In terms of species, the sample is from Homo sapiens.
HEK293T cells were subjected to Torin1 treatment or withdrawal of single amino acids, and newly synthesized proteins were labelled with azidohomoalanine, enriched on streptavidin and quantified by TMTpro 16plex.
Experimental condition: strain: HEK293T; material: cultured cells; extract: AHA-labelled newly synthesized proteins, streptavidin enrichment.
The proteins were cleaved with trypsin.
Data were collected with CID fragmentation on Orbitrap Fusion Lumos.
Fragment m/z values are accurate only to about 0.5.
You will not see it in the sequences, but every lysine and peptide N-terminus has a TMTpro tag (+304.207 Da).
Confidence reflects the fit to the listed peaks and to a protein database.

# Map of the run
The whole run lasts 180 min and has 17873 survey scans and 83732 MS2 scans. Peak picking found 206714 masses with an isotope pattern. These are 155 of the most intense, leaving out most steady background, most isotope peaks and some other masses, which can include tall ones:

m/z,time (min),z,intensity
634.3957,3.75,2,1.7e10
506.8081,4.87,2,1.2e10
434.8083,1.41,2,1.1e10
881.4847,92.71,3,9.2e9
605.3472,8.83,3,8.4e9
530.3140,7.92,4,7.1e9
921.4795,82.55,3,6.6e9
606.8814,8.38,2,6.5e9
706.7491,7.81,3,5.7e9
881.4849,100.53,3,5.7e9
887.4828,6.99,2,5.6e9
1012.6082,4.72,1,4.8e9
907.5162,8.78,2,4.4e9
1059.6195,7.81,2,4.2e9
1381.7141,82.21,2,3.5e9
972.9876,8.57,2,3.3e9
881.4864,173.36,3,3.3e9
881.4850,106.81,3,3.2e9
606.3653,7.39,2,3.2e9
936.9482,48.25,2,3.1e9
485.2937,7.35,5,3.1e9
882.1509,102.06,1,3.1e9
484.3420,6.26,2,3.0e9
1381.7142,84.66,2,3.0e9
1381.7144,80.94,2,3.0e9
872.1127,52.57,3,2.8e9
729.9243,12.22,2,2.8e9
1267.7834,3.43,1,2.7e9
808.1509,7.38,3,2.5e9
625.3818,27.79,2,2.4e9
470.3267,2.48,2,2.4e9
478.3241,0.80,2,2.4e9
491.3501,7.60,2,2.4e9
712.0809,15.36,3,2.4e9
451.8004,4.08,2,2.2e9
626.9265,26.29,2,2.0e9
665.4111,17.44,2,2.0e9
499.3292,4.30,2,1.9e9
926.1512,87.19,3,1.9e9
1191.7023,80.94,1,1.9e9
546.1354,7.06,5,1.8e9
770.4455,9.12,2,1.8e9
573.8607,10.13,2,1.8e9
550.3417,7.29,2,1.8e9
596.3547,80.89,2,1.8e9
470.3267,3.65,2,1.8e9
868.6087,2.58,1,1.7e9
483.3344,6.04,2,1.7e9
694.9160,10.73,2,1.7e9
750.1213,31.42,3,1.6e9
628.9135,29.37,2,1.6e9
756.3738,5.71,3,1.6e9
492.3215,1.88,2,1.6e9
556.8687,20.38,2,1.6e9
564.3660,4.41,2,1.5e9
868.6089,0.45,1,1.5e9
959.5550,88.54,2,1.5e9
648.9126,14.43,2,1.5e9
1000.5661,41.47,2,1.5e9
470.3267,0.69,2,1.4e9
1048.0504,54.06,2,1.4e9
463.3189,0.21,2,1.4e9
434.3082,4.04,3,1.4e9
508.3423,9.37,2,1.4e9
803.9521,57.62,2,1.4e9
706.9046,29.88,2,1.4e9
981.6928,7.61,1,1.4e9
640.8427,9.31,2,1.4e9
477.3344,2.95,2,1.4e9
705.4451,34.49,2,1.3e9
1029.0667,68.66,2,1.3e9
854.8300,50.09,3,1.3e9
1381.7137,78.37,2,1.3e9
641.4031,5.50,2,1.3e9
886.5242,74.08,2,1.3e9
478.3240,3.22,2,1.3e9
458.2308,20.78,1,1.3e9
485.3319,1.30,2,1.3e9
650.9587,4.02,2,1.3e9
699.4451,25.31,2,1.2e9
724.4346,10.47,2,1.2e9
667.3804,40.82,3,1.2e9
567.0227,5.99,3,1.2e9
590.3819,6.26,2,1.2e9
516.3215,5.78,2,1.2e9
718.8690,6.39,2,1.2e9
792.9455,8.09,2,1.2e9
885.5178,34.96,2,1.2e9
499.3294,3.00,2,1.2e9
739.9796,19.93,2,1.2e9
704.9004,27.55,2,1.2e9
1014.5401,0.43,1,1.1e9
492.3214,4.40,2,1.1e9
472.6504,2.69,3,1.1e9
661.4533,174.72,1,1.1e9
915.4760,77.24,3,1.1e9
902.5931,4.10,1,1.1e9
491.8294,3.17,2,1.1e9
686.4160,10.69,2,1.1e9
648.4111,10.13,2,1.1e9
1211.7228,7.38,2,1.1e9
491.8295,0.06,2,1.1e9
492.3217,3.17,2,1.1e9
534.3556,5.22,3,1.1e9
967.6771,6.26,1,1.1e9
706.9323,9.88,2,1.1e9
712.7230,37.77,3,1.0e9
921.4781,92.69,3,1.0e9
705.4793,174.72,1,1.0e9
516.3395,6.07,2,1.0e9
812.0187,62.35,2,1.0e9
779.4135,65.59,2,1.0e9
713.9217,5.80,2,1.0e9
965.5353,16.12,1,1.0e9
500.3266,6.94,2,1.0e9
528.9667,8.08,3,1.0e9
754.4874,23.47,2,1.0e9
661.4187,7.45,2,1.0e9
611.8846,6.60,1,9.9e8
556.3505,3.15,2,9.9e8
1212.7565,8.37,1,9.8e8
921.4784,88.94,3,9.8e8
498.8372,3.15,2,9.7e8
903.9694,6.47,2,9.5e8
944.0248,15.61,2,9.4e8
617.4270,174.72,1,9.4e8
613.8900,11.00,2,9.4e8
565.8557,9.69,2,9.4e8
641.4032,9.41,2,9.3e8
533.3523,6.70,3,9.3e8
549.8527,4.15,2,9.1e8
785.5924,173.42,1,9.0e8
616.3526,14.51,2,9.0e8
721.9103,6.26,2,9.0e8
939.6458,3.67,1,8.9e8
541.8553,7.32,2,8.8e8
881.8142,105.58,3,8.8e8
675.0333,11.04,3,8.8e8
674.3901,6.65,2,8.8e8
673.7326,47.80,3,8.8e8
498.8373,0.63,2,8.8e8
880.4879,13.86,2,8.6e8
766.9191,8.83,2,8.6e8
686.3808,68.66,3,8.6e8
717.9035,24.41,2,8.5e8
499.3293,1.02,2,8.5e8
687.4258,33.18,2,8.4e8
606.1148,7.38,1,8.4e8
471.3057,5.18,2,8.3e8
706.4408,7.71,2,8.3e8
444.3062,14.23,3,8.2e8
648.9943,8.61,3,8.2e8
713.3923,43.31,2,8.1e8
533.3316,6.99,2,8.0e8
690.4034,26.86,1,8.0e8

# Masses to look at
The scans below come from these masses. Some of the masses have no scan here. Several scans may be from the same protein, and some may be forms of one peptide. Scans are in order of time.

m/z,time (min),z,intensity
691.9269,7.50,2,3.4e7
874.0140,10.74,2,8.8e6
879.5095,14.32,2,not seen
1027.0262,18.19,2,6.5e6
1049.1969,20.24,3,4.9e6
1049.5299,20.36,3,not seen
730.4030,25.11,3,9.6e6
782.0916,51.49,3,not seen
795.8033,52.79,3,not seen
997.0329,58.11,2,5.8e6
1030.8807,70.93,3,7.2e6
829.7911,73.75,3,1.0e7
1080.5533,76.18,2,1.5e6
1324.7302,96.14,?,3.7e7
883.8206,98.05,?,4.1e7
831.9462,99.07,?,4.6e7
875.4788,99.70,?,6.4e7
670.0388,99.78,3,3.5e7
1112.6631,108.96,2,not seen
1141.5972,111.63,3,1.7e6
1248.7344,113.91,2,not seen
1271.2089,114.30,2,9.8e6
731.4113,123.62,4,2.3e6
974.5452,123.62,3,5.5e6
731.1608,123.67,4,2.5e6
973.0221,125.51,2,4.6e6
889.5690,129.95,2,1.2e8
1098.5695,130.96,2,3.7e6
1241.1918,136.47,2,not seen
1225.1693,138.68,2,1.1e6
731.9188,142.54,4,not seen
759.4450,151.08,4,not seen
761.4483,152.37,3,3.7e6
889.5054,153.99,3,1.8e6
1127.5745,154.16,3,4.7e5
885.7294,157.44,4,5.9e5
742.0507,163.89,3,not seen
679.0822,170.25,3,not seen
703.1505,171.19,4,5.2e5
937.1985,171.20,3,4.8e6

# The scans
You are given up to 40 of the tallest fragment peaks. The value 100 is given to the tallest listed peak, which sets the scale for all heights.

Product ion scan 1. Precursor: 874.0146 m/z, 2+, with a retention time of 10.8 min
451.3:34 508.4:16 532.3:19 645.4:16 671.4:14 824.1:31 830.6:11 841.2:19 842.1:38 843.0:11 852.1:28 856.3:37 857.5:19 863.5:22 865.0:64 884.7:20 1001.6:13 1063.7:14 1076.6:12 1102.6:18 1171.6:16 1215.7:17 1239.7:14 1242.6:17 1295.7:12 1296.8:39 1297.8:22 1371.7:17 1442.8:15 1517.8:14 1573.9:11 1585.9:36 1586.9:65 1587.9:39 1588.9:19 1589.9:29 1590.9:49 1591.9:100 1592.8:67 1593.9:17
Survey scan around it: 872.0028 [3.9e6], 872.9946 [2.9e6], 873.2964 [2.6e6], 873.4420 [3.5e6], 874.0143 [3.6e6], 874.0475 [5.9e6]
Labelled peaks: 451.3 is y1 +K; 508.4 is y2 +G; 671.4 is y3 +Y; 1001.6 is y6 +TTQ; 1102.6 is y7 +T; 1215.7 is y8 +L; 532.3 is b3 +GAV; 645.4 is b4 +L; 1076.6 is b8; 1239.7 is b9 +Y; 1296.8 is b10 +G; 865.0 is precursor-H2O 2+
Ranked matches:
  GAVLTTTQYGK (0.99)
Source protein: FMR1-interacting protein NUFIP1 (NUFIP1, Q9UHK0)

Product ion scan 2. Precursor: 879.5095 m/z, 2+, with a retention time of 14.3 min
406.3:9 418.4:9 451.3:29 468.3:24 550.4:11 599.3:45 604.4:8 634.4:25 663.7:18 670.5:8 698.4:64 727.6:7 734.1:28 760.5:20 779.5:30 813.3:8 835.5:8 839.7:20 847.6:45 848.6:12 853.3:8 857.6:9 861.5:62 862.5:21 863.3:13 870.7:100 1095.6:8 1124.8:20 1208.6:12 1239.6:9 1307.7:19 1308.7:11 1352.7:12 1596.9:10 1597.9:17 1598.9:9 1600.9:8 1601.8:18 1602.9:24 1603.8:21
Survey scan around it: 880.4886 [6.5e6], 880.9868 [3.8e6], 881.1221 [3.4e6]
Labelled peaks: 451.3 is y1 +K; 550.4 is y2 +V; 1124.8 is y8; 1239.6 is y9 +D; 1352.7 is y10 +L; 406.3 is b1 +T; 634.4 is b3 +LD; 1095.6 is b8; 1208.6 is b9 +I; 1307.7 is b10 +V; 760.5 is b5-H2O; 861.5 is b6-H2O or y5-H2O; 870.7 is precursor-H2O 2+; 1308.7 is b10 isotope
Ranked matches:
  TLDSGTSEIVK (0.99)
Source protein: ESF1 homolog (ESF1, Q9H501)

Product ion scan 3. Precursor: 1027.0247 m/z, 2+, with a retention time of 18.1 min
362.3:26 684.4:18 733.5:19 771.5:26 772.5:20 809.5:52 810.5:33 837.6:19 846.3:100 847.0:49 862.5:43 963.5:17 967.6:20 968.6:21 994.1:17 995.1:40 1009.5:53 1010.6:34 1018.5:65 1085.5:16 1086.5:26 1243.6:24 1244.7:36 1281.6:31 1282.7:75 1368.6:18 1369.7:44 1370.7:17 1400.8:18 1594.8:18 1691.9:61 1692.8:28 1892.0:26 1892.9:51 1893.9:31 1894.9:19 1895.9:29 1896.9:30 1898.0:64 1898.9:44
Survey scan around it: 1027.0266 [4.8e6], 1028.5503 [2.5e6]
Labelled peaks: no ion series assigned
Ranked matches: unidentified

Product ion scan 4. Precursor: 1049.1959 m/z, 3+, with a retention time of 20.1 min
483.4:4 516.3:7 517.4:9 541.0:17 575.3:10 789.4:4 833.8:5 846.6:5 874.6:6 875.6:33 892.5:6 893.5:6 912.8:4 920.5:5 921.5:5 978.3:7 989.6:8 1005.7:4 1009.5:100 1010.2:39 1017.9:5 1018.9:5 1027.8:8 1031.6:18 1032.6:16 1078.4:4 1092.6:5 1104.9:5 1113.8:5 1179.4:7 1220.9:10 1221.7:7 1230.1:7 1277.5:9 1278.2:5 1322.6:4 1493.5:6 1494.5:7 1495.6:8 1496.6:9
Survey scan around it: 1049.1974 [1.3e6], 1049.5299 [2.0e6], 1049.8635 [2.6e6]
Labelled peaks: 575.3 is y5; 789.4 is y7 +TL; 920.5 is y8 +M; 1092.6 is y10 +TA; 1322.6 is y12 +TE; 483.4 is b3 2+ +IKD; 541.0 is b4 2+ +D; 1027.8 is b14 2+; 1113.8 is b16 2+ +TA; 1179.4 is b17 2+ +M; 1220.9 is b18-H2O 2+; 1277.5 is b19-H2O 2+
Ranked matches:
  IKDDGPSQSESATETAMTLPSESR (0.90)
Source protein: Leucine-rich repeat-containing protein 40 (LRRC40, Q9H9A6)

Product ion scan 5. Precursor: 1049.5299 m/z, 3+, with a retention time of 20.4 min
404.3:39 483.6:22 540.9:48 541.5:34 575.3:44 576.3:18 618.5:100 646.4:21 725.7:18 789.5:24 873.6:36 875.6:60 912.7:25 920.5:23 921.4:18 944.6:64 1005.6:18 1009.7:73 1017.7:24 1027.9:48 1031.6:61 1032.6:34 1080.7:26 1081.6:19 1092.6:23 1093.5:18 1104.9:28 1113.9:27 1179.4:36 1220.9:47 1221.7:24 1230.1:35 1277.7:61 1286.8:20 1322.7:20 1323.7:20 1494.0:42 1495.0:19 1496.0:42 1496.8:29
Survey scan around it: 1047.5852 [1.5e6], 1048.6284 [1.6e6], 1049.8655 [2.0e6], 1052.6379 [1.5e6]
Compared with scan 4, this peptide measures about 1.00 Da heavier. Shared peaks include that scan's b14 2+, b16 2+, b17 2+, y5, y7, y8, y10 and y12.
Labelled peaks: 575.3 is y5; 789.5 is y7 +TL; 920.5 is y8 +M; 1092.6 is y10 +TA; 1322.7 is y12 +TE; 1005.6 is y19 2+; 483.6 is b3 2+ +IKD; 1080.7 is b4 +D; 540.9 is b4 2+; 1027.9 is b14 2+; 1113.9 is b16 2+ +TA; 1179.4 is b17 2+ +M; 1230.1 is b18 2+ +T; 1286.8 is b19 2+ +L; 1277.7 is b19-H2O 2+; 576.3 is y5 isotope; 1081.6 is b4 isotope; 1093.5 is y10 isotope; 1323.7 is y12 isotope
Ranked matches:
  IKDDGPSQ[+0.9840]SESATETAMTLPSESR (0.70)
  other (0.30)
Source protein: Leucine-rich repeat-containing protein 40 (LRRC40, Q9H9A6), if the peptide is right

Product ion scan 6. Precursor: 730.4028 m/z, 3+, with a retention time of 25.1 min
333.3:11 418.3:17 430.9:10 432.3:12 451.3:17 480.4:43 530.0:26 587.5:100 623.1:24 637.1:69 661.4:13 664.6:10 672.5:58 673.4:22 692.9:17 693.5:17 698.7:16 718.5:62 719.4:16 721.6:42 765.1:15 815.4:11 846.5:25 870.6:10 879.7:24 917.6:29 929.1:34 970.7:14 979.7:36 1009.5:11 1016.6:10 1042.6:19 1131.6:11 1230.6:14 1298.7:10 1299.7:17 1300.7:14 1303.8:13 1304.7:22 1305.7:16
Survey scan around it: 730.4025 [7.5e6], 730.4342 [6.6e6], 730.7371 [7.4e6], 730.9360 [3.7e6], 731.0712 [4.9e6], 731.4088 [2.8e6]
Labelled peaks: 333.3 is y3 +TGR; 432.3 is y4 +V; 661.4 is y6 +TQ; 718.5 is y7 +G; 846.5 is y8 +Q; 917.6 is y9 +A; 1016.6 is y10 +V; 1131.6 is y11 +D; 1230.6 is y12 +V; 430.9 is b5 2+; 480.4 is b6 2+ +V; 530.0 is b7 2+ +V; 587.5 is b8 2+ +D; 637.1 is b9 2+ +V; 672.5 is b10 2+ +A; 765.1 is b12 2+ +QG; 815.4 is b13 2+ +T; 879.7 is b14 2+ +Q; 929.1 is b15 2+ +V; 979.7 is b16 2+ +T; 870.6 is b14-H2O 2+; 970.7 is b16-H2O 2+; 719.4 is y7 isotope
Ranked matches:
  VAHTFVVDVAQGTQVTGR (0.99)
Source protein: Proliferation-associated protein 2G4 (PA2G4, Q9UQ80)

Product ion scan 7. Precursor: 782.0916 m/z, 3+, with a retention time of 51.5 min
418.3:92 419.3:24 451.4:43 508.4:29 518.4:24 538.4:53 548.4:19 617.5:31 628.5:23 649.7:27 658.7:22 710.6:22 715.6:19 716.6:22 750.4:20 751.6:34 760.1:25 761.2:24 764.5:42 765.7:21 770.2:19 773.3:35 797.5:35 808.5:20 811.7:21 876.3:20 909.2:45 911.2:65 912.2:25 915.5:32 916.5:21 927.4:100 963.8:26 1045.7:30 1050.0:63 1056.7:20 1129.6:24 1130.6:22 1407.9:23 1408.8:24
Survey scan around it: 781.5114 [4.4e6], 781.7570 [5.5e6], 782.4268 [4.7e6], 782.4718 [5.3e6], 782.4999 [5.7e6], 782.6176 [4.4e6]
Labelled peaks: 915.5 is y8; 1129.6 is y10 +TL; 963.8 is y17 2+; 418.3 is b1 +I; 628.5 is b3 +PL; 715.6 is b4 +S; 658.7 is b9 2+; 876.3 is b13 2+; 911.2 is b14 2+ +A; 1050.0 is b16 2+ +FE; 770.2 is b11-H2O 2+; 419.3 is b1 isotope; 916.5 is y8 isotope
Ranked matches:
  IPLSQEEITLQGHAFEAR isolated at M+1 (0.55)
  IPLSQEEITLQ[+0.9840]GHAFEAR (0.25)
  other (0.20)
Deamidation and a 13C precursor both add about 1 Da.
Source protein: Methylcrotonoyl-CoA carboxylase subunit alpha, mitochondrial (MCCC1, Q96RQ3), if the peptide is right

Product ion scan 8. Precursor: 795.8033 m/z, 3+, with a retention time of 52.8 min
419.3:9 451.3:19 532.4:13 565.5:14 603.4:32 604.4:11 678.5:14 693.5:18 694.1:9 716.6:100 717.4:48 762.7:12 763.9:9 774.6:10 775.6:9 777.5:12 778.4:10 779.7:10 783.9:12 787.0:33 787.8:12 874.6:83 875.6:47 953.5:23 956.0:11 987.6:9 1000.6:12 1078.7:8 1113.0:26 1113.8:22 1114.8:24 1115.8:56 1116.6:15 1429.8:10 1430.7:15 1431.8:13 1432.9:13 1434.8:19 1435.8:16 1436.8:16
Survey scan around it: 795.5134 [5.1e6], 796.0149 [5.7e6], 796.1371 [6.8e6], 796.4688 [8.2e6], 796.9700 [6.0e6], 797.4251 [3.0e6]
Labelled peaks: 451.3 is y1 +K; 1000.6 is y6; 1432.9 is y7 +K; 716.6 is y7 2+; 774.6 is y8 2+ +D; 956.0 is y11 2+ +TVY; 953.5 is b6; 693.5 is b7 2+ +K; 777.5 is b9 2+ +PA
Ranked matches:
  AVTVYDKPASFFK (0.99)
Source protein: Chitobiosyldiphosphodolichol beta-mannosyltransferase (ALG1, Q9BT22) (or a close relative)

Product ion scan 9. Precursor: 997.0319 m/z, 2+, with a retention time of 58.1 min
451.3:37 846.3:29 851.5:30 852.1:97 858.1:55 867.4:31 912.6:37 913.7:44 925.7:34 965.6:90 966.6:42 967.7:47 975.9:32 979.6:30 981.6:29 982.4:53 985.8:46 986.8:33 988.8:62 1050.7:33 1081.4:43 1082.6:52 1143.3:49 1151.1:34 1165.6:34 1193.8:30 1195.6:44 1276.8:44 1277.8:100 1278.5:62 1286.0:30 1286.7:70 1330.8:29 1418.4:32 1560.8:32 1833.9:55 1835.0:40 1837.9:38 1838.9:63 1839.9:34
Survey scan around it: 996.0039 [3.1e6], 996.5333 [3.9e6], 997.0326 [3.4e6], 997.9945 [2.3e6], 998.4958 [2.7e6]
Labelled peaks: no ion series assigned
Ranked matches: unassigned

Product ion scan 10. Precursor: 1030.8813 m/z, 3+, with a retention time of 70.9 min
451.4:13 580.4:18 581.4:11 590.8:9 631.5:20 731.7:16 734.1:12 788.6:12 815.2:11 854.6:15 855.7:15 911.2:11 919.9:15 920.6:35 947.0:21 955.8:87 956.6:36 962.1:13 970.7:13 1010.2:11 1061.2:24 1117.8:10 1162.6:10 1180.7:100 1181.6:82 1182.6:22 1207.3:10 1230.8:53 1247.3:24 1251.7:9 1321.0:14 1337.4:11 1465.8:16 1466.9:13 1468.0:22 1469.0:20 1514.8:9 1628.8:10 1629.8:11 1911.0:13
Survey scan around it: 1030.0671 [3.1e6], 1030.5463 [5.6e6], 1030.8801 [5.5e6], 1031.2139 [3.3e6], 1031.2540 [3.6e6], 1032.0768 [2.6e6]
Labelled peaks: 451.4 is y1 +K; 580.4 is y2 +E; 1180.7 is y8; 590.8 is y8 2+; 1251.7 is y9 +A; 731.7 is y11 2+ +PL; 788.6 is y13 2+ +GG; 854.6 is b5; 1514.8 is b11; 1628.8 is b13 +GG; 815.2 is b13 2+; 919.9 is b15 2+ +PL; 955.8 is b16 2+ +A; 1162.6 is y8-H2O; 911.2 is b15-H2O 2+; 1181.6 is y8 isotope; 1629.8 is b13 isotope
Ranked matches:
  YLSSVSSQETQGGPLAPMTGTIEK isolated at M+1 (0.65)
  YLSSVSSQETQ[+0.9840]GGPLAPMTGTIEK (0.10)
  YLSSVSSQ[+0.9840]ETQGGPLAPMTGTIEK (0.10)
  other (0.15)
Source protein: Methylcrotonoyl-CoA carboxylase subunit alpha, mitochondrial (MCCC1, Q96RQ3)

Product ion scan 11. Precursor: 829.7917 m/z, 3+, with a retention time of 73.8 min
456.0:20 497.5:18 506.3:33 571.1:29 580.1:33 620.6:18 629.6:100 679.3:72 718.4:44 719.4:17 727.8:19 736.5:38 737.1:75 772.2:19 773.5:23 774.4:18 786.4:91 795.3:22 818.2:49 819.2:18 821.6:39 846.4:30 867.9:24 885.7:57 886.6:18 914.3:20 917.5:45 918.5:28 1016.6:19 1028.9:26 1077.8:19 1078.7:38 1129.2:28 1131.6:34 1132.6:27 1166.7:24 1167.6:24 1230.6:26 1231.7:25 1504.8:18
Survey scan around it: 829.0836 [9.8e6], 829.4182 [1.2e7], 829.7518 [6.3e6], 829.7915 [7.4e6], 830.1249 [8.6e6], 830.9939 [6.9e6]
Compared with scan 6, this peptide measures about 298.17 Da heavier. Recurring here: that scan's y7, y8, y9, y10, y11 and y12. Moved by the same mass, divided by the ion's charge: that scan's b5 2+ to 580.1 (b8 2+ here), b7 2+ to 679.3 (b10 2+ here), b8 2+ to 736.5 (b11 2+ here), b9 2+ to 786.4 (b12 2+ here), b10 2+ to 821.6 (b13 2+ here).
Labelled peaks: 718.4 is y7; 846.4 is y8 +Q; 917.5 is y9 +A; 1016.6 is y10 +V; 1131.6 is y11 +D; 1230.6 is y12 +V; 773.5 is b5; 456.0 is b6 2+ +H; 506.3 is b7 2+ +T; 580.1 is b8 2+ +F; 679.3 is b10 2+ +VV; 736.5 is b11 2+ +D; 786.4 is b12 2+ +V; 821.6 is b13 2+ +A; 885.7 is b14 2+ +Q; 914.3 is b15 2+ +G; 1028.9 is b17 2+ +TQ; 719.4 is y7 isotope; 918.5 is y9 isotope; 1132.6 is y11 isotope; 1231.7 is y12 isotope
Ranked matches:
  IANVAHTFVVDVAQGTQVTGR (0.99)
Source protein: Proliferation-associated protein 2G4 (PA2G4, Q9UQ80)

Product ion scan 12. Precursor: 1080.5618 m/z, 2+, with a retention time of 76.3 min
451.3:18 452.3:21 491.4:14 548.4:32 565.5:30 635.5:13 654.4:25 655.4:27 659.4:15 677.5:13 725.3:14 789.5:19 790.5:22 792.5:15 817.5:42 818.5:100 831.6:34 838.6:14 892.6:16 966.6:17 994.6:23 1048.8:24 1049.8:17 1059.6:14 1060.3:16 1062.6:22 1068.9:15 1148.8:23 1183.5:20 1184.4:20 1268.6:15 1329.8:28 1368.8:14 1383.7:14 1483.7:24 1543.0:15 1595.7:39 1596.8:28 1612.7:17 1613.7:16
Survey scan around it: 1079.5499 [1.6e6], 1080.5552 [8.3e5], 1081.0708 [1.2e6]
Labelled peaks: 451.3 is y1 +K; 548.4 is y2 +P; 677.5 is y3 +E; 792.5 is y4 +D; 1268.6 is y8; 1383.7 is y9 +D; 1595.7 is y11 +PD; 452.3 is b1 +F; 565.5 is b2 +I; 892.6 is b5 +PDD; 1368.8 is b9; 1483.7 is b10 +D; 1612.7 is b11 +E; 659.4 is y3-H2O; 789.5 is y11-H2O 2+; 1596.8 is y11 isotope; 1613.7 is b11 isotope
Ranked matches:
  FIPDDITFDDEPK (0.90)
Source protein: ESF1 homolog (ESF1, Q9H501)

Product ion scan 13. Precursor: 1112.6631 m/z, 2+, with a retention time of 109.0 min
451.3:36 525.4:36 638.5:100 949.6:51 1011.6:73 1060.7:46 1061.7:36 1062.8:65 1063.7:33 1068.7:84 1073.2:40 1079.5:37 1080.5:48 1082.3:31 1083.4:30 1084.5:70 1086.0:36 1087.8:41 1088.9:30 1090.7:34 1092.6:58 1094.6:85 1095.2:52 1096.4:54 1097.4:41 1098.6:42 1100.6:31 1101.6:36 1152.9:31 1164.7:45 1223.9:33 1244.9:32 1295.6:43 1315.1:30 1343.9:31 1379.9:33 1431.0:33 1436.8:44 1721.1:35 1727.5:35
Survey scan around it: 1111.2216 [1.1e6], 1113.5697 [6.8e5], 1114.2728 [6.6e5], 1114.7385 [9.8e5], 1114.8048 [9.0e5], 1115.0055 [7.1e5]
Labelled peaks: 451.3 is y1 +K; 1379.9 is y10; 1436.8 is y11 +G
Ranked matches:
  VVLTAGPAQFGLDLSK (0.90)
Source protein: ER degradation-enhancing alpha-mannosidase-like protein 3 (EDEM3, Q9BZQ6)

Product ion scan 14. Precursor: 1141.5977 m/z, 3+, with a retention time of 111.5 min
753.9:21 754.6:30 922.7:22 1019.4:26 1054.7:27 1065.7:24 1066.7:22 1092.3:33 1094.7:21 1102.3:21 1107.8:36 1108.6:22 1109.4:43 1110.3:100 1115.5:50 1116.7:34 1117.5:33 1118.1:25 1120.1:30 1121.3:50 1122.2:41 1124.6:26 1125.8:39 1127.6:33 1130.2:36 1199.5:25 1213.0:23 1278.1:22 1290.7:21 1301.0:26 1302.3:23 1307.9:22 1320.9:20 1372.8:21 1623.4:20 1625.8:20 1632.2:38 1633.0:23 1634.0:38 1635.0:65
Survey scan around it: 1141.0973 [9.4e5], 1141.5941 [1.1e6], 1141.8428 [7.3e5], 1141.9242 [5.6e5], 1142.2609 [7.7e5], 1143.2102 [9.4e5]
Labelled peaks: no ion series assigned
Ranked matches: none found

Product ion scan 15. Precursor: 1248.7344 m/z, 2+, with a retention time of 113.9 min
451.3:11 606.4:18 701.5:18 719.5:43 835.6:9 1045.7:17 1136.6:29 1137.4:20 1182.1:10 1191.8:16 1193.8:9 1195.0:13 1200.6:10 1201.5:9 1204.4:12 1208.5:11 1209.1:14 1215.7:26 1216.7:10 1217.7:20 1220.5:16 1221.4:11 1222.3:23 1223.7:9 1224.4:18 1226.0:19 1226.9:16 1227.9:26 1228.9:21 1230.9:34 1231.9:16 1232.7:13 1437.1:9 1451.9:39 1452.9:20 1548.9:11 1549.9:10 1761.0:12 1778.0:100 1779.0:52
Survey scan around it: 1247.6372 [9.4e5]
Labelled peaks: 451.3 is y1 +K; 835.6 is y5; 1191.8 is y8 +QDI; 1451.9 is y10 +PY; 1778.0 is y13 +PTQ; 606.4 is b3 +TVT; 719.5 is b4 +I; 1045.7 is b7 +PTQ; 1548.9 is b11; 1761.0 is b13 +IV; 701.5 is b4-H2O; 1452.9 is y10 isotope; 1549.9 is b11 isotope; 1779.0 is y13 isotope
Ranked matches:
  TVTIPTQPYQDIVTALK (0.99)
Source protein: Wings apart-like protein homolog (WAPL, Q7Z5K2)

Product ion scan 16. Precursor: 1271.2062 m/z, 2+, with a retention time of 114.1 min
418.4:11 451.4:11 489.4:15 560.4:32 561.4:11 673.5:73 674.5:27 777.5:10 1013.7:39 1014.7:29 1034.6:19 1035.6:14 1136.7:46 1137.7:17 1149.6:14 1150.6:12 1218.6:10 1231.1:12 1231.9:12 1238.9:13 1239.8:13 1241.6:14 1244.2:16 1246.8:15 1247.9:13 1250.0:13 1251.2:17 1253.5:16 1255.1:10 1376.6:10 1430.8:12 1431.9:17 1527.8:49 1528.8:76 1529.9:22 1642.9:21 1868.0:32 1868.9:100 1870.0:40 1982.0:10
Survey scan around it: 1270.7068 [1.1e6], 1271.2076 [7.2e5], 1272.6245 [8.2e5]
Labelled peaks: 451.4 is y1 +K; 777.5 is y3 +YY; 1034.6 is y5 +WA; 1149.6 is y6 +D; 1430.8 is y9 +PAI; 1527.8 is y10 +P; 1868.0 is y13 +PEN; 418.4 is b1 +L; 489.4 is b2 +A; 560.4 is b3 +A; 673.5 is b4 +L; 1013.7 is b7 +PEN; 561.4 is b3 isotope; 674.5 is b4 isotope; 1014.7 is b7 isotope; 1035.6 is y5 isotope; 1150.6 is y6 isotope
Ranked matches:
  LAALPENPPAIDWAYYK isolated at M+1 (0.65)
  LAALPEN[+0.9840]PPAIDWAYYK (0.35)
Deamidation and a 13C precursor both add about 1 Da.
Source protein: ATP synthase peripheral stalk subunit d, mitochondrial (ATP5PD, O75947)

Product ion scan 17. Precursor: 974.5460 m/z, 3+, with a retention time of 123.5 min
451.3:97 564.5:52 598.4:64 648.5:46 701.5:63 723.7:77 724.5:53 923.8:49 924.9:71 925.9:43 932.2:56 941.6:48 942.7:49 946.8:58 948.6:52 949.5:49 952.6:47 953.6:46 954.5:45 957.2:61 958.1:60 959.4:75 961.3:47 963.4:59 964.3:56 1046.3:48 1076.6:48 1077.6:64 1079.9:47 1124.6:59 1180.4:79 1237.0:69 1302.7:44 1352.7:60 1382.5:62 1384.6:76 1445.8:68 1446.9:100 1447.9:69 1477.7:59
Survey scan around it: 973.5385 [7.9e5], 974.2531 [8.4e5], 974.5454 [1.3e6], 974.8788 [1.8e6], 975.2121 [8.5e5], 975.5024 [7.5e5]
Labelled peaks: 451.3 is y1 +K; 564.5 is y2 +L; 701.5 is y3 +H; 1445.8 is y10; 723.7 is y10 2+; 923.8 is y14 2+; 1076.6 is b7
Ranked matches:
  LDLSNNDISSLPYSLGNLHLK (0.90)
Source protein: Leucine-rich repeat-containing protein 40 (LRRC40, Q9H9A6)

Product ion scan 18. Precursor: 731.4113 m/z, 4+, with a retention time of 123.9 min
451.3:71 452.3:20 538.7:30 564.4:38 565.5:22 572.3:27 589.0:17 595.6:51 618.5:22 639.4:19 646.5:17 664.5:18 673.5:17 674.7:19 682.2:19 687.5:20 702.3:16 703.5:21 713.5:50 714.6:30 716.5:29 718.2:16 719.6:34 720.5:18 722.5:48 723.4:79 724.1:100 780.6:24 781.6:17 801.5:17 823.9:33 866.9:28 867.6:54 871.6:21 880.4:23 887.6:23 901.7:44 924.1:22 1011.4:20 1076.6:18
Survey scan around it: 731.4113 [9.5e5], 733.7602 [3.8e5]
Labelled peaks: 451.3 is y1 +K; 564.4 is y2 +L; 723.4 is y10 2+; 823.9 is y12 2+ +SL; 866.9 is y13 2+ +S; 646.5 is b3 +LDL; 1076.6 is b7; 682.2 is b10 2+ +ISS; 673.5 is b10-H2O 2+; 618.5 is a3; 452.3 is y1 isotope
Ranked matches:
  LDLSNNDISSLPYSLGNLHLK isolated at M+1 (0.75)
  LDLSNNDISSLPYSLGN[+0.9840]LHLK (0.15)
Deamidation and a 13C precursor both add about 1 Da.
Source protein: Leucine-rich repeat-containing protein 40 (LRRC40, Q9H9A6)

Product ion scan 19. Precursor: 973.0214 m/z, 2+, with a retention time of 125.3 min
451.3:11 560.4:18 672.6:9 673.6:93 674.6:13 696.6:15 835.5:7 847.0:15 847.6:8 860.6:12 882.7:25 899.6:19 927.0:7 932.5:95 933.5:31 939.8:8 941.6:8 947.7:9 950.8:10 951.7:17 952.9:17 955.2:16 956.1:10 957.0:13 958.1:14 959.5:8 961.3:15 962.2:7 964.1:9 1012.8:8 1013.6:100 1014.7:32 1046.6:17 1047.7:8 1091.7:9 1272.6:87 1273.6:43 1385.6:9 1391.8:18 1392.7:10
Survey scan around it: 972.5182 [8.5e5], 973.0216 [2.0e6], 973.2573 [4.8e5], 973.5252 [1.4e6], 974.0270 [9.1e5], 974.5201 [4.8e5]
Labelled peaks: 835.5 is y7; 932.5 is y8 +P; 1046.6 is y9 +N; 1272.6 is y11 +PE; 1385.6 is y12 +L; 560.4 is b3 +LAA; 673.6 is b4 +L; 899.6 is b6 +PE; 1013.6 is b7 +N; 1391.8 is b11; 964.1 is precursor-H2O 2+; 674.6 is b4 isotope; 933.5 is y8 isotope; 1014.7 is b7 isotope; 1047.7 is y9 isotope; 1273.6 is y11 isotope; 1392.7 is b11 isotope
Ranked matches:
  LAALPENPPAIDWAY (0.90)
Source protein: ATP synthase peripheral stalk subunit d, mitochondrial (ATP5PD, O75947)

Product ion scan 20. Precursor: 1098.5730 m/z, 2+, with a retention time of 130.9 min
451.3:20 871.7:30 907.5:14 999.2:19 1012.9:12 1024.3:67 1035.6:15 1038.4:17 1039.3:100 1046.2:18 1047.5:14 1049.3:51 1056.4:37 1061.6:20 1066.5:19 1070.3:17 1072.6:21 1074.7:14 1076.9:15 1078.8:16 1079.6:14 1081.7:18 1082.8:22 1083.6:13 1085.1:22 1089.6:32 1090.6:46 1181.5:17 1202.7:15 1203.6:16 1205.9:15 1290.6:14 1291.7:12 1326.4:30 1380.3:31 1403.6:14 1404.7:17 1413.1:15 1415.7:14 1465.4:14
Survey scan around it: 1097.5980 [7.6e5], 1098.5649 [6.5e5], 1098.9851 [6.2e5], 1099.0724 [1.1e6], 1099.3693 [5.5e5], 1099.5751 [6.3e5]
Labelled peaks: 1202.7 is y10; 1403.6 is y12 +NS; 907.5 is b5
Ranked matches:
  NNFLNSLPEEMESLVR (0.90)
Source protein: Leucine-rich repeat-containing protein 40 (LRRC40, Q9H9A6)

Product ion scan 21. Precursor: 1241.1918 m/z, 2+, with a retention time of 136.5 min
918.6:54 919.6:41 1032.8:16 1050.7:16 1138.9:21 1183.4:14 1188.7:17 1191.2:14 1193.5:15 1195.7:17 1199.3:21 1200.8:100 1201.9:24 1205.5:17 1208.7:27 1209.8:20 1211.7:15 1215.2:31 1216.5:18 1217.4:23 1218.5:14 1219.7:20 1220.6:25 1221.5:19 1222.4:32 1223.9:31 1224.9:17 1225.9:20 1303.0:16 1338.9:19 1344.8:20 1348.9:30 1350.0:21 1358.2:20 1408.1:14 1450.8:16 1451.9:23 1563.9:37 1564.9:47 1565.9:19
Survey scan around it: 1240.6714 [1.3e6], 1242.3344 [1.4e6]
Labelled peaks: 918.6 is y5; 1344.8 is y9; 1208.7 is b8; 1450.8 is b10 +EI; 1563.9 is b11 +I; 1209.8 is b8 isotope
Ranked matches:
  TIDWVAFAEIIPQNQK (0.90)
Source protein: ATP synthase peripheral stalk subunit d, mitochondrial (ATP5PD, O75947)

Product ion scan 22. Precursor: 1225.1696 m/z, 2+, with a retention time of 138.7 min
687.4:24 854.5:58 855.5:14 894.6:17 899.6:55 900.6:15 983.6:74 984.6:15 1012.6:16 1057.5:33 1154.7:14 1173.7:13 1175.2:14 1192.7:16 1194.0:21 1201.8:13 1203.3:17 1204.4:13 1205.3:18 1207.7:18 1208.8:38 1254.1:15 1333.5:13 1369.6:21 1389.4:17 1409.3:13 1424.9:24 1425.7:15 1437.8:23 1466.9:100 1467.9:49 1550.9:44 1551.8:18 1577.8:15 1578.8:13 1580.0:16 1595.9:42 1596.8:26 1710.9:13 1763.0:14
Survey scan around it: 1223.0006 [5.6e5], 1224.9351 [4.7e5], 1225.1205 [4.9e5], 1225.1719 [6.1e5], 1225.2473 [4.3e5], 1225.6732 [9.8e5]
Labelled peaks: 687.4 is y6; 899.6 is y8 +PD; 1012.6 is y9 +I; 1466.9 is y13; 1595.9 is y14 +E; 1710.9 is y15 +D; 854.5 is b5; 983.6 is b6 +E; 1437.8 is b10; 1550.9 is b11 +I; 1763.0 is b13 +PD; 1577.8 is y14-H2O; 855.5 is b5 isotope; 900.6 is y8 isotope; 984.6 is b6 isotope; 1467.9 is y13 isotope; 1551.8 is b11 isotope; 1596.8 is y14 isotope
Ranked matches:
  SFSLDEPPLFIPDNIATIR (0.90)
Source protein: PHD finger protein 3 (PHF3, Q92576)

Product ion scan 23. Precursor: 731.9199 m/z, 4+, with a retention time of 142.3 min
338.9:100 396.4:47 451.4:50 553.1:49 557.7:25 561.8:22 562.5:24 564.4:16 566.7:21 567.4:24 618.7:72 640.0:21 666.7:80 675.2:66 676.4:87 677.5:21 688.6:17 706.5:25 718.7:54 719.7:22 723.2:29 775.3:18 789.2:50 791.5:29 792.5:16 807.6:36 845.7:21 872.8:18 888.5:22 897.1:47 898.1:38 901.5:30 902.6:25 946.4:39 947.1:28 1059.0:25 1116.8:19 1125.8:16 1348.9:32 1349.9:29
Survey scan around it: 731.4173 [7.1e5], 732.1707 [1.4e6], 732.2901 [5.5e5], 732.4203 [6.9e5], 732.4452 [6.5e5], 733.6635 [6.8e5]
Labelled peaks: 451.4 is y1 +K; 676.4 is y3 +PQ; 338.9 is y3 2+; 791.5 is y4 +D; 396.4 is y4 2+; 567.4 is y8 2+; 688.6 is y10 2+ +NQ; 789.2 is y12 2+ +SN; 845.7 is y13 2+ +I; 561.8 is b7 2+; 1348.9 is b9 +LI; 718.7 is b10 2+ +S; 775.3 is b11 2+ +N; 946.4 is b14 2+ +NQV; 677.5 is y3 isotope; 792.5 is y4 isotope; 1349.9 is b9 isotope
Ranked matches:
  IFTLETILISNNQVGSVDPQK (0.90)
Source protein: Leucine-rich repeat-containing protein 40 (LRRC40, Q9H9A6)

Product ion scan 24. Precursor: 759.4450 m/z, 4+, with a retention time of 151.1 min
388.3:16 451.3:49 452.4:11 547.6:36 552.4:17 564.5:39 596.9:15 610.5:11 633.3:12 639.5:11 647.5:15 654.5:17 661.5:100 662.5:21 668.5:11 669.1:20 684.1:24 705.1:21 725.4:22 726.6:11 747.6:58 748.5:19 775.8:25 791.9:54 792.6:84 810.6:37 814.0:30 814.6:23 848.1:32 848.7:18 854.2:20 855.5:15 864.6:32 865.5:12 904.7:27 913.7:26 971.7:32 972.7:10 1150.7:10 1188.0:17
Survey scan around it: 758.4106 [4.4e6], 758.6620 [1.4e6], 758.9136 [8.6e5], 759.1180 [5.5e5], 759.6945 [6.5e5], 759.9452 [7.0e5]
Labelled peaks: 451.3 is y1 +K; 564.5 is y2 +L; 661.5 is y3 +P; 547.6 is y4 2+ +K; 596.9 is y5 2+ +V; 654.5 is y6 2+ +D; 705.1 is y7 2+ +T; 1150.7 is b7; 814.0 is b11 2+; 864.6 is b12 2+ +T; 971.7 is b14 2+ +DV; 1188.0 is b15 2+ +K; 684.1 is b9-H2O 2+; 855.5 is b12-H2O 2+; 452.4 is y1 isotope; 662.5 is y3 isotope
Ranked matches:
  LDDLFLESFEITDVKPLK (0.90)
Source protein: RNA-binding protein PNO1 (PNO1, Q9NRX1)

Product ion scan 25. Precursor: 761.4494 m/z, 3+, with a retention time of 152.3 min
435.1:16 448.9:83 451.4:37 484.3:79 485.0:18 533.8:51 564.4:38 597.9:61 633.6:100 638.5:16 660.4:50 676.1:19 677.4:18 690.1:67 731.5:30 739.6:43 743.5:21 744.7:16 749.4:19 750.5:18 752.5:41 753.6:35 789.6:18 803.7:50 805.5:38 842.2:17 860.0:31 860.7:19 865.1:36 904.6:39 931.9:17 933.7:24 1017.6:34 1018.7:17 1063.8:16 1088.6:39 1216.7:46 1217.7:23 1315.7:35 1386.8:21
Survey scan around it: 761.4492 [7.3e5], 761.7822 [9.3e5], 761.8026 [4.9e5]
Labelled peaks: 564.4 is y4; 677.4 is y5 +L; 805.5 is y6 +Q; 904.6 is y7 +V; 1017.6 is y8 +L; 1088.6 is y9 +A; 1216.7 is y10 +Q; 1315.7 is y11 +V; 1386.8 is y12 +A; 660.4 is b4; 448.9 is b6 2+ +VH; 484.3 is b7 2+ +A; 533.8 is b8 2+ +V; 597.9 is b9 2+ +Q; 633.6 is b10 2+ +A; 690.1 is b11 2+ +L; 739.6 is b12 2+ +V; 803.7 is b13 2+ +Q; 860.0 is b14 2+ +L; 933.7 is b15 2+ +F; 731.5 is a5; 1018.7 is y8 isotope; 1217.7 is y10 isotope
Ranked matches:
  IGGQVHAVQALVQLFLER (0.99)
Source protein: Wings apart-like protein homolog (WAPL, Q7Z5K2)

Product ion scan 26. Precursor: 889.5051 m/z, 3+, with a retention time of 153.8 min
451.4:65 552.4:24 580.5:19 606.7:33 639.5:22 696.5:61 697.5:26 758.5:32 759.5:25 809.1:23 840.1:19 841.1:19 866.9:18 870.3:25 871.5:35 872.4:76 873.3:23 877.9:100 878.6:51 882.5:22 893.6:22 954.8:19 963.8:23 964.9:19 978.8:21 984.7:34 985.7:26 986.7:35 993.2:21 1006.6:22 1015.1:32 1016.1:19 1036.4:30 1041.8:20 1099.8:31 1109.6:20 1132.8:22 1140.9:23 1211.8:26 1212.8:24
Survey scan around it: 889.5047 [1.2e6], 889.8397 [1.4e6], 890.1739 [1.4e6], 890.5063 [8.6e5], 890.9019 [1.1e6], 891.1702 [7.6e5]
Labelled peaks: 451.4 is y1 +K; 552.4 is y2 +T; 639.5 is y3 +S; 696.5 is y4 +G; 882.5 is y5 +W; 758.5 is b5; 871.5 is b6 +L; 984.7 is b7 +L; 1211.8 is b9 +NL; 606.7 is b9 2+; 1099.8 is b18-H2O 2+; 697.5 is y4 isotope; 985.7 is b7 isotope; 1212.8 is b9 isotope
Ranked matches:
  AIIGVLLNLTNDNEWGSTK (0.99)
Source protein: Wings apart-like protein homolog (WAPL, Q7Z5K2)

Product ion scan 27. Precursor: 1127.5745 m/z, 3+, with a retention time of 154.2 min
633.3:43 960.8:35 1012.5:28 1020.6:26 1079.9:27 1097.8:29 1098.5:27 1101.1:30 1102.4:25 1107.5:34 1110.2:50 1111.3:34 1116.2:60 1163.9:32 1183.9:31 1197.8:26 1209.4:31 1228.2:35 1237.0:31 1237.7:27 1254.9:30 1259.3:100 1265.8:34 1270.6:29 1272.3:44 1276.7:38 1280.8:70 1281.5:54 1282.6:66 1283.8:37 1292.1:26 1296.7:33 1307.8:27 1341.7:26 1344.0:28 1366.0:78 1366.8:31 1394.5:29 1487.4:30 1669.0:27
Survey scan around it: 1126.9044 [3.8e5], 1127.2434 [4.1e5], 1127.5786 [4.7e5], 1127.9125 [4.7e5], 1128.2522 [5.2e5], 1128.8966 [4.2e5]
Labelled peaks: no ion series assigned
Ranked matches: unknown

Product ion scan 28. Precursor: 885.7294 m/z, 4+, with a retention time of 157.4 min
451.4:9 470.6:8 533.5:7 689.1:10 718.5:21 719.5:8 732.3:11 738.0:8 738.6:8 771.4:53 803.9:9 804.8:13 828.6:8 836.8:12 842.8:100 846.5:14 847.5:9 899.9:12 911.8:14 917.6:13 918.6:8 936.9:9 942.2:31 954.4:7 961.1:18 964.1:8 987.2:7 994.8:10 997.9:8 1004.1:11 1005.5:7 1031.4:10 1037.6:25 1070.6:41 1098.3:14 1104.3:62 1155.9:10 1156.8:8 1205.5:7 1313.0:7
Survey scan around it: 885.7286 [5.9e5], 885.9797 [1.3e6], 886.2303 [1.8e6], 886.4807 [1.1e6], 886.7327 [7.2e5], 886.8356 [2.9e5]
Compared with scan 11, the neutral mass is about 1052.54 Da heavier. Shared peaks include scan 11's y7, y8 and y9. Moved by the same mass, divided by the ion's charge: scan 11's b10 2+ to 1205.5 (b20 2+ here).
Labelled peaks: 718.5 is y7; 846.5 is y8 +Q; 917.6 is y9 +A; 533.5 is b2 +ID; 470.6 is b6 2+; 771.4 is b12 2+; 689.1 is b17 3+; 738.0 is b18 3+ +F; 1155.9 is b19 2+ +V; 1205.5 is b20 2+ +V; 803.9 is b20 3+; 828.6 is b13 2+ or y8-H2O; 719.5 is y7 isotope; 847.5 is y8 isotope; 918.6 is y9 isotope
Ranked matches:
  IDLGVHVDGFIANVAHTFVVDVAQGTQVTGR (0.90)
Source protein: Proliferation-associated protein 2G4 (PA2G4, Q9UQ80)

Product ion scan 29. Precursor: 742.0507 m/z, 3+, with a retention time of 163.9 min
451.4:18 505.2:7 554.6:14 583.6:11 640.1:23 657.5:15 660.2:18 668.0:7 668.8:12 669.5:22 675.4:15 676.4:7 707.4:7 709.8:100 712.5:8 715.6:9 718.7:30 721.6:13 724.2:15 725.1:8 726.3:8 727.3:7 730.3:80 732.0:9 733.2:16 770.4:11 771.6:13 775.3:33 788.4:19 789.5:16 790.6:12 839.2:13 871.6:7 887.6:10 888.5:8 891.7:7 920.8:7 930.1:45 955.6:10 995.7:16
Labelled peaks: 675.4 is y6; 788.4 is y7 +L; 887.6 is y8 +V; 668.8 is b8 2+; 718.7 is b9 2+ +V; 775.3 is b10 2+ +L; 770.4 is y7-H2O; 709.8 is b9-H2O 2+; 920.8 is b13-H2O 2+; 707.4 is a3; 676.4 is y6 isotope
Ranked matches:
  WDESWVQTVLPLVMDT isolated at M+1 (0.45)
  WDESWVQ[+0.9840]TVLPLVMDT (0.10)
  other (0.45)
Deamidation and a 13C precursor both add about 1 Da.
Source protein: Chitobiosyldiphosphodolichol beta-mannosyltransferase (ALG1, Q9BT22), if the peptide is right

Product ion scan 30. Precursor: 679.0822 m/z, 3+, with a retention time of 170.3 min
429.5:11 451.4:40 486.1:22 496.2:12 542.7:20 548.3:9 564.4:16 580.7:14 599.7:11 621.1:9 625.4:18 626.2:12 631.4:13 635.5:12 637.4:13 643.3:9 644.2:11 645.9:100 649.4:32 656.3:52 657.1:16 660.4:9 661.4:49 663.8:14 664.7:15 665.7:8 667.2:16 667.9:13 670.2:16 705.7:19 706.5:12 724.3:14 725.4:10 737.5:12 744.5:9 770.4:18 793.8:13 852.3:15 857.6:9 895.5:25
Labelled peaks: 496.2 is y4; 625.4 is y5 +E; 724.3 is y6 +V; 645.9 is y11 2+; 744.5 is b5; 857.6 is b6 +L; 542.7 is b8 2+ +LI; 599.7 is b9 2+ +N; 656.3 is b10 2+ +L; 705.7 is b11 2+ +V
Ranked matches:
  VLGLGLLINLVEYSAR isolated at M+1 (0.75)
  VLGLGLLIN[+0.9840]LVEYSAR (0.10)
  other (0.15)
Deamidation and a 13C precursor both add about 1 Da.
Source protein: Wings apart-like protein homolog (WAPL, Q7Z5K2)

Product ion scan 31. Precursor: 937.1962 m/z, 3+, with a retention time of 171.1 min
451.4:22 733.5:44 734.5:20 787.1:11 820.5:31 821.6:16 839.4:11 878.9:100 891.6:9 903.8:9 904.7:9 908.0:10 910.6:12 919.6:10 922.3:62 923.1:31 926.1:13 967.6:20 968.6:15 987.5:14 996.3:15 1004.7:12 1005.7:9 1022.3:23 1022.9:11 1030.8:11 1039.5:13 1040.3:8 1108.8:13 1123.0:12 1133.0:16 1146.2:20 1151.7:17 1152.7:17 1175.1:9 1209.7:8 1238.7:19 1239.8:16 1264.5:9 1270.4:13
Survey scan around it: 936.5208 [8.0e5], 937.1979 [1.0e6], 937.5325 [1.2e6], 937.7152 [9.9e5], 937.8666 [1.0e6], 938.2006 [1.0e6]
Labelled peaks: 451.4 is y1 +K; 820.5 is y5; 967.6 is y6 +F; 903.8 is y13 2+; 891.6 is b6; 1004.7 is b7 +I; 1151.7 is b8 +F; 1238.7 is b9 +S; 922.3 is b14 2+; 733.5 is y4 or b4; 1039.5 is y16 2+ or b16 2+; 821.6 is y5 isotope; 968.6 is y6 isotope; 1005.7 is b7 isotope; 1239.8 is b9 isotope
Ranked matches:
  TTLLGTIFSPVFNFFSPANK (0.90)
Source protein: CTD small phosphatase-like protein 2 (CTDSPL2, Q05D32)

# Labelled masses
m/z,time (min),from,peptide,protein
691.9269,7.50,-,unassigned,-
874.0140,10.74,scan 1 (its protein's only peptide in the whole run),GAVLTTTQYGK,NUFIP1 (rests on one peptide)
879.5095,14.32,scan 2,TLDSGTSEIVK,ESF1
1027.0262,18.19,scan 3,unassigned,-
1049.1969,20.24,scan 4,IKDDGPSQSESATETAMTLPSESR,LRRC40
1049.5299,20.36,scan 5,IKDDGPSQ[+0.9840]SESATETAMTLPSESR (uncertain),"LRRC40, if the peptide is right"
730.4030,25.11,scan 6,VAHTFVVDVAQGTQVTGR,PA2G4
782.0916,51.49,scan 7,IPLSQEEITLQGHAFEAR isolated at M+1 (uncertain),"MCCC1, if the peptide is right"
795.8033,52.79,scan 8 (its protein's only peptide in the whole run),AVTVYDKPASFFK,ALG1 (or a close relative) (rests on one peptide)
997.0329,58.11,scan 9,unassigned,-
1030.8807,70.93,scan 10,YLSSVSSQETQGGPLAPMTGTIEK isolated at M+1 (modification uncertain),MCCC1
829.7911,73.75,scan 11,IANVAHTFVVDVAQGTQVTGR,PA2G4
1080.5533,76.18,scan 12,FIPDDITFDDEPK,ESF1
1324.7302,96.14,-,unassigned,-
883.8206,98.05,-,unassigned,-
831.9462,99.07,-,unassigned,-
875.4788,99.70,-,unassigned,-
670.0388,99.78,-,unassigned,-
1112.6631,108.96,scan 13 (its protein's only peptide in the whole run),VVLTAGPAQFGLDLSK,EDEM3 (rests on one peptide)
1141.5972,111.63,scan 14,unassigned,-
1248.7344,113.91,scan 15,TVTIPTQPYQDIVTALK,WAPL
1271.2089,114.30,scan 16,LAALPENPPAIDWAYYK isolated at M+1 (uncertain),ATP5PD
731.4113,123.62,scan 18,LDLSNNDISSLPYSLGNLHLK isolated at M+1 (uncertain),LRRC40
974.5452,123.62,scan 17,LDLSNNDISSLPYSLGNLHLK,LRRC40
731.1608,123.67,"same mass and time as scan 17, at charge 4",LDLSNNDISSLPYSLGNLHLK,LRRC40
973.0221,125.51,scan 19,LAALPENPPAIDWAY,ATP5PD
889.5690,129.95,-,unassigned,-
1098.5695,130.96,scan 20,NNFLNSLPEEMESLVR,LRRC40
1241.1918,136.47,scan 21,TIDWVAFAEIIPQNQK,ATP5PD
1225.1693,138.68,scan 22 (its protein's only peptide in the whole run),SFSLDEPPLFIPDNIATIR,PHF3 (rests on one peptide)
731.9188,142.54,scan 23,IFTLETILISNNQVGSVDPQK,LRRC40
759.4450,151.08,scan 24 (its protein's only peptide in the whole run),LDDLFLESFEITDVKPLK,PNO1 (rests on one peptide)
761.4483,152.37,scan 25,IGGQVHAVQALVQLFLER,WAPL
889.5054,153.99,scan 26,AIIGVLLNLTNDNEWGSTK,WAPL
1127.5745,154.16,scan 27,unassigned,-
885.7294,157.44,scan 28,IDLGVHVDGFIANVAHTFVVDVAQGTQVTGR,PA2G4
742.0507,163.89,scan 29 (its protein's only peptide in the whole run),WDESWVQTVLPLVMDT isolated at M+1 (only a guess),"ALG1, if the peptide is right (rests on one peptide)"
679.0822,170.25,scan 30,VLGLGLLINLVEYSAR isolated at M+1 (uncertain),WAPL
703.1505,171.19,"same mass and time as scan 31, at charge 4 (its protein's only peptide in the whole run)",TTLLGTIFSPVFNFFSPANK,CTDSPL2 (rests on one peptide)
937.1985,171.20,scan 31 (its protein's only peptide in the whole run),TTLLGTIFSPVFNFFSPANK,CTDSPL2 (rests on one peptide)

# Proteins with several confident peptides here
- Scans 2 and 12: 2 peptides of ESF1 homolog (ESF1, Q9H501). These scans cover residues 187-197 and 469-481 of its 851 residues.
- Scans 4, 17, 18, 20 and 23: 4 peptides of Leucine-rich repeat-containing protein 40 (LRRC40, Q9H9A6). These scans cover residues 317-337, 369-392, 481-496 and 517-537 of its 602 residues. Scan 5 may belong here too.
- Scans 6, 11 and 28: 3 peptides of Proliferation-associated protein 2G4 (PA2G4, Q9UQ80). These scans cover residues 108-138 of its 394 residues.
- Scans 15, 25, 26 and 30: 4 peptides of Wings apart-like protein homolog (WAPL, Q7Z5K2). These scans cover residues 608-624, 932-950, 982-997 and 1026-1043 of its 1190 residues.
- Scans 16, 19 and 21: 3 peptides of ATP synthase peripheral stalk subunit d, mitochondrial (ATP5PD, O75947). These scans cover residues 10-25 and 42-58 of its 161 residues.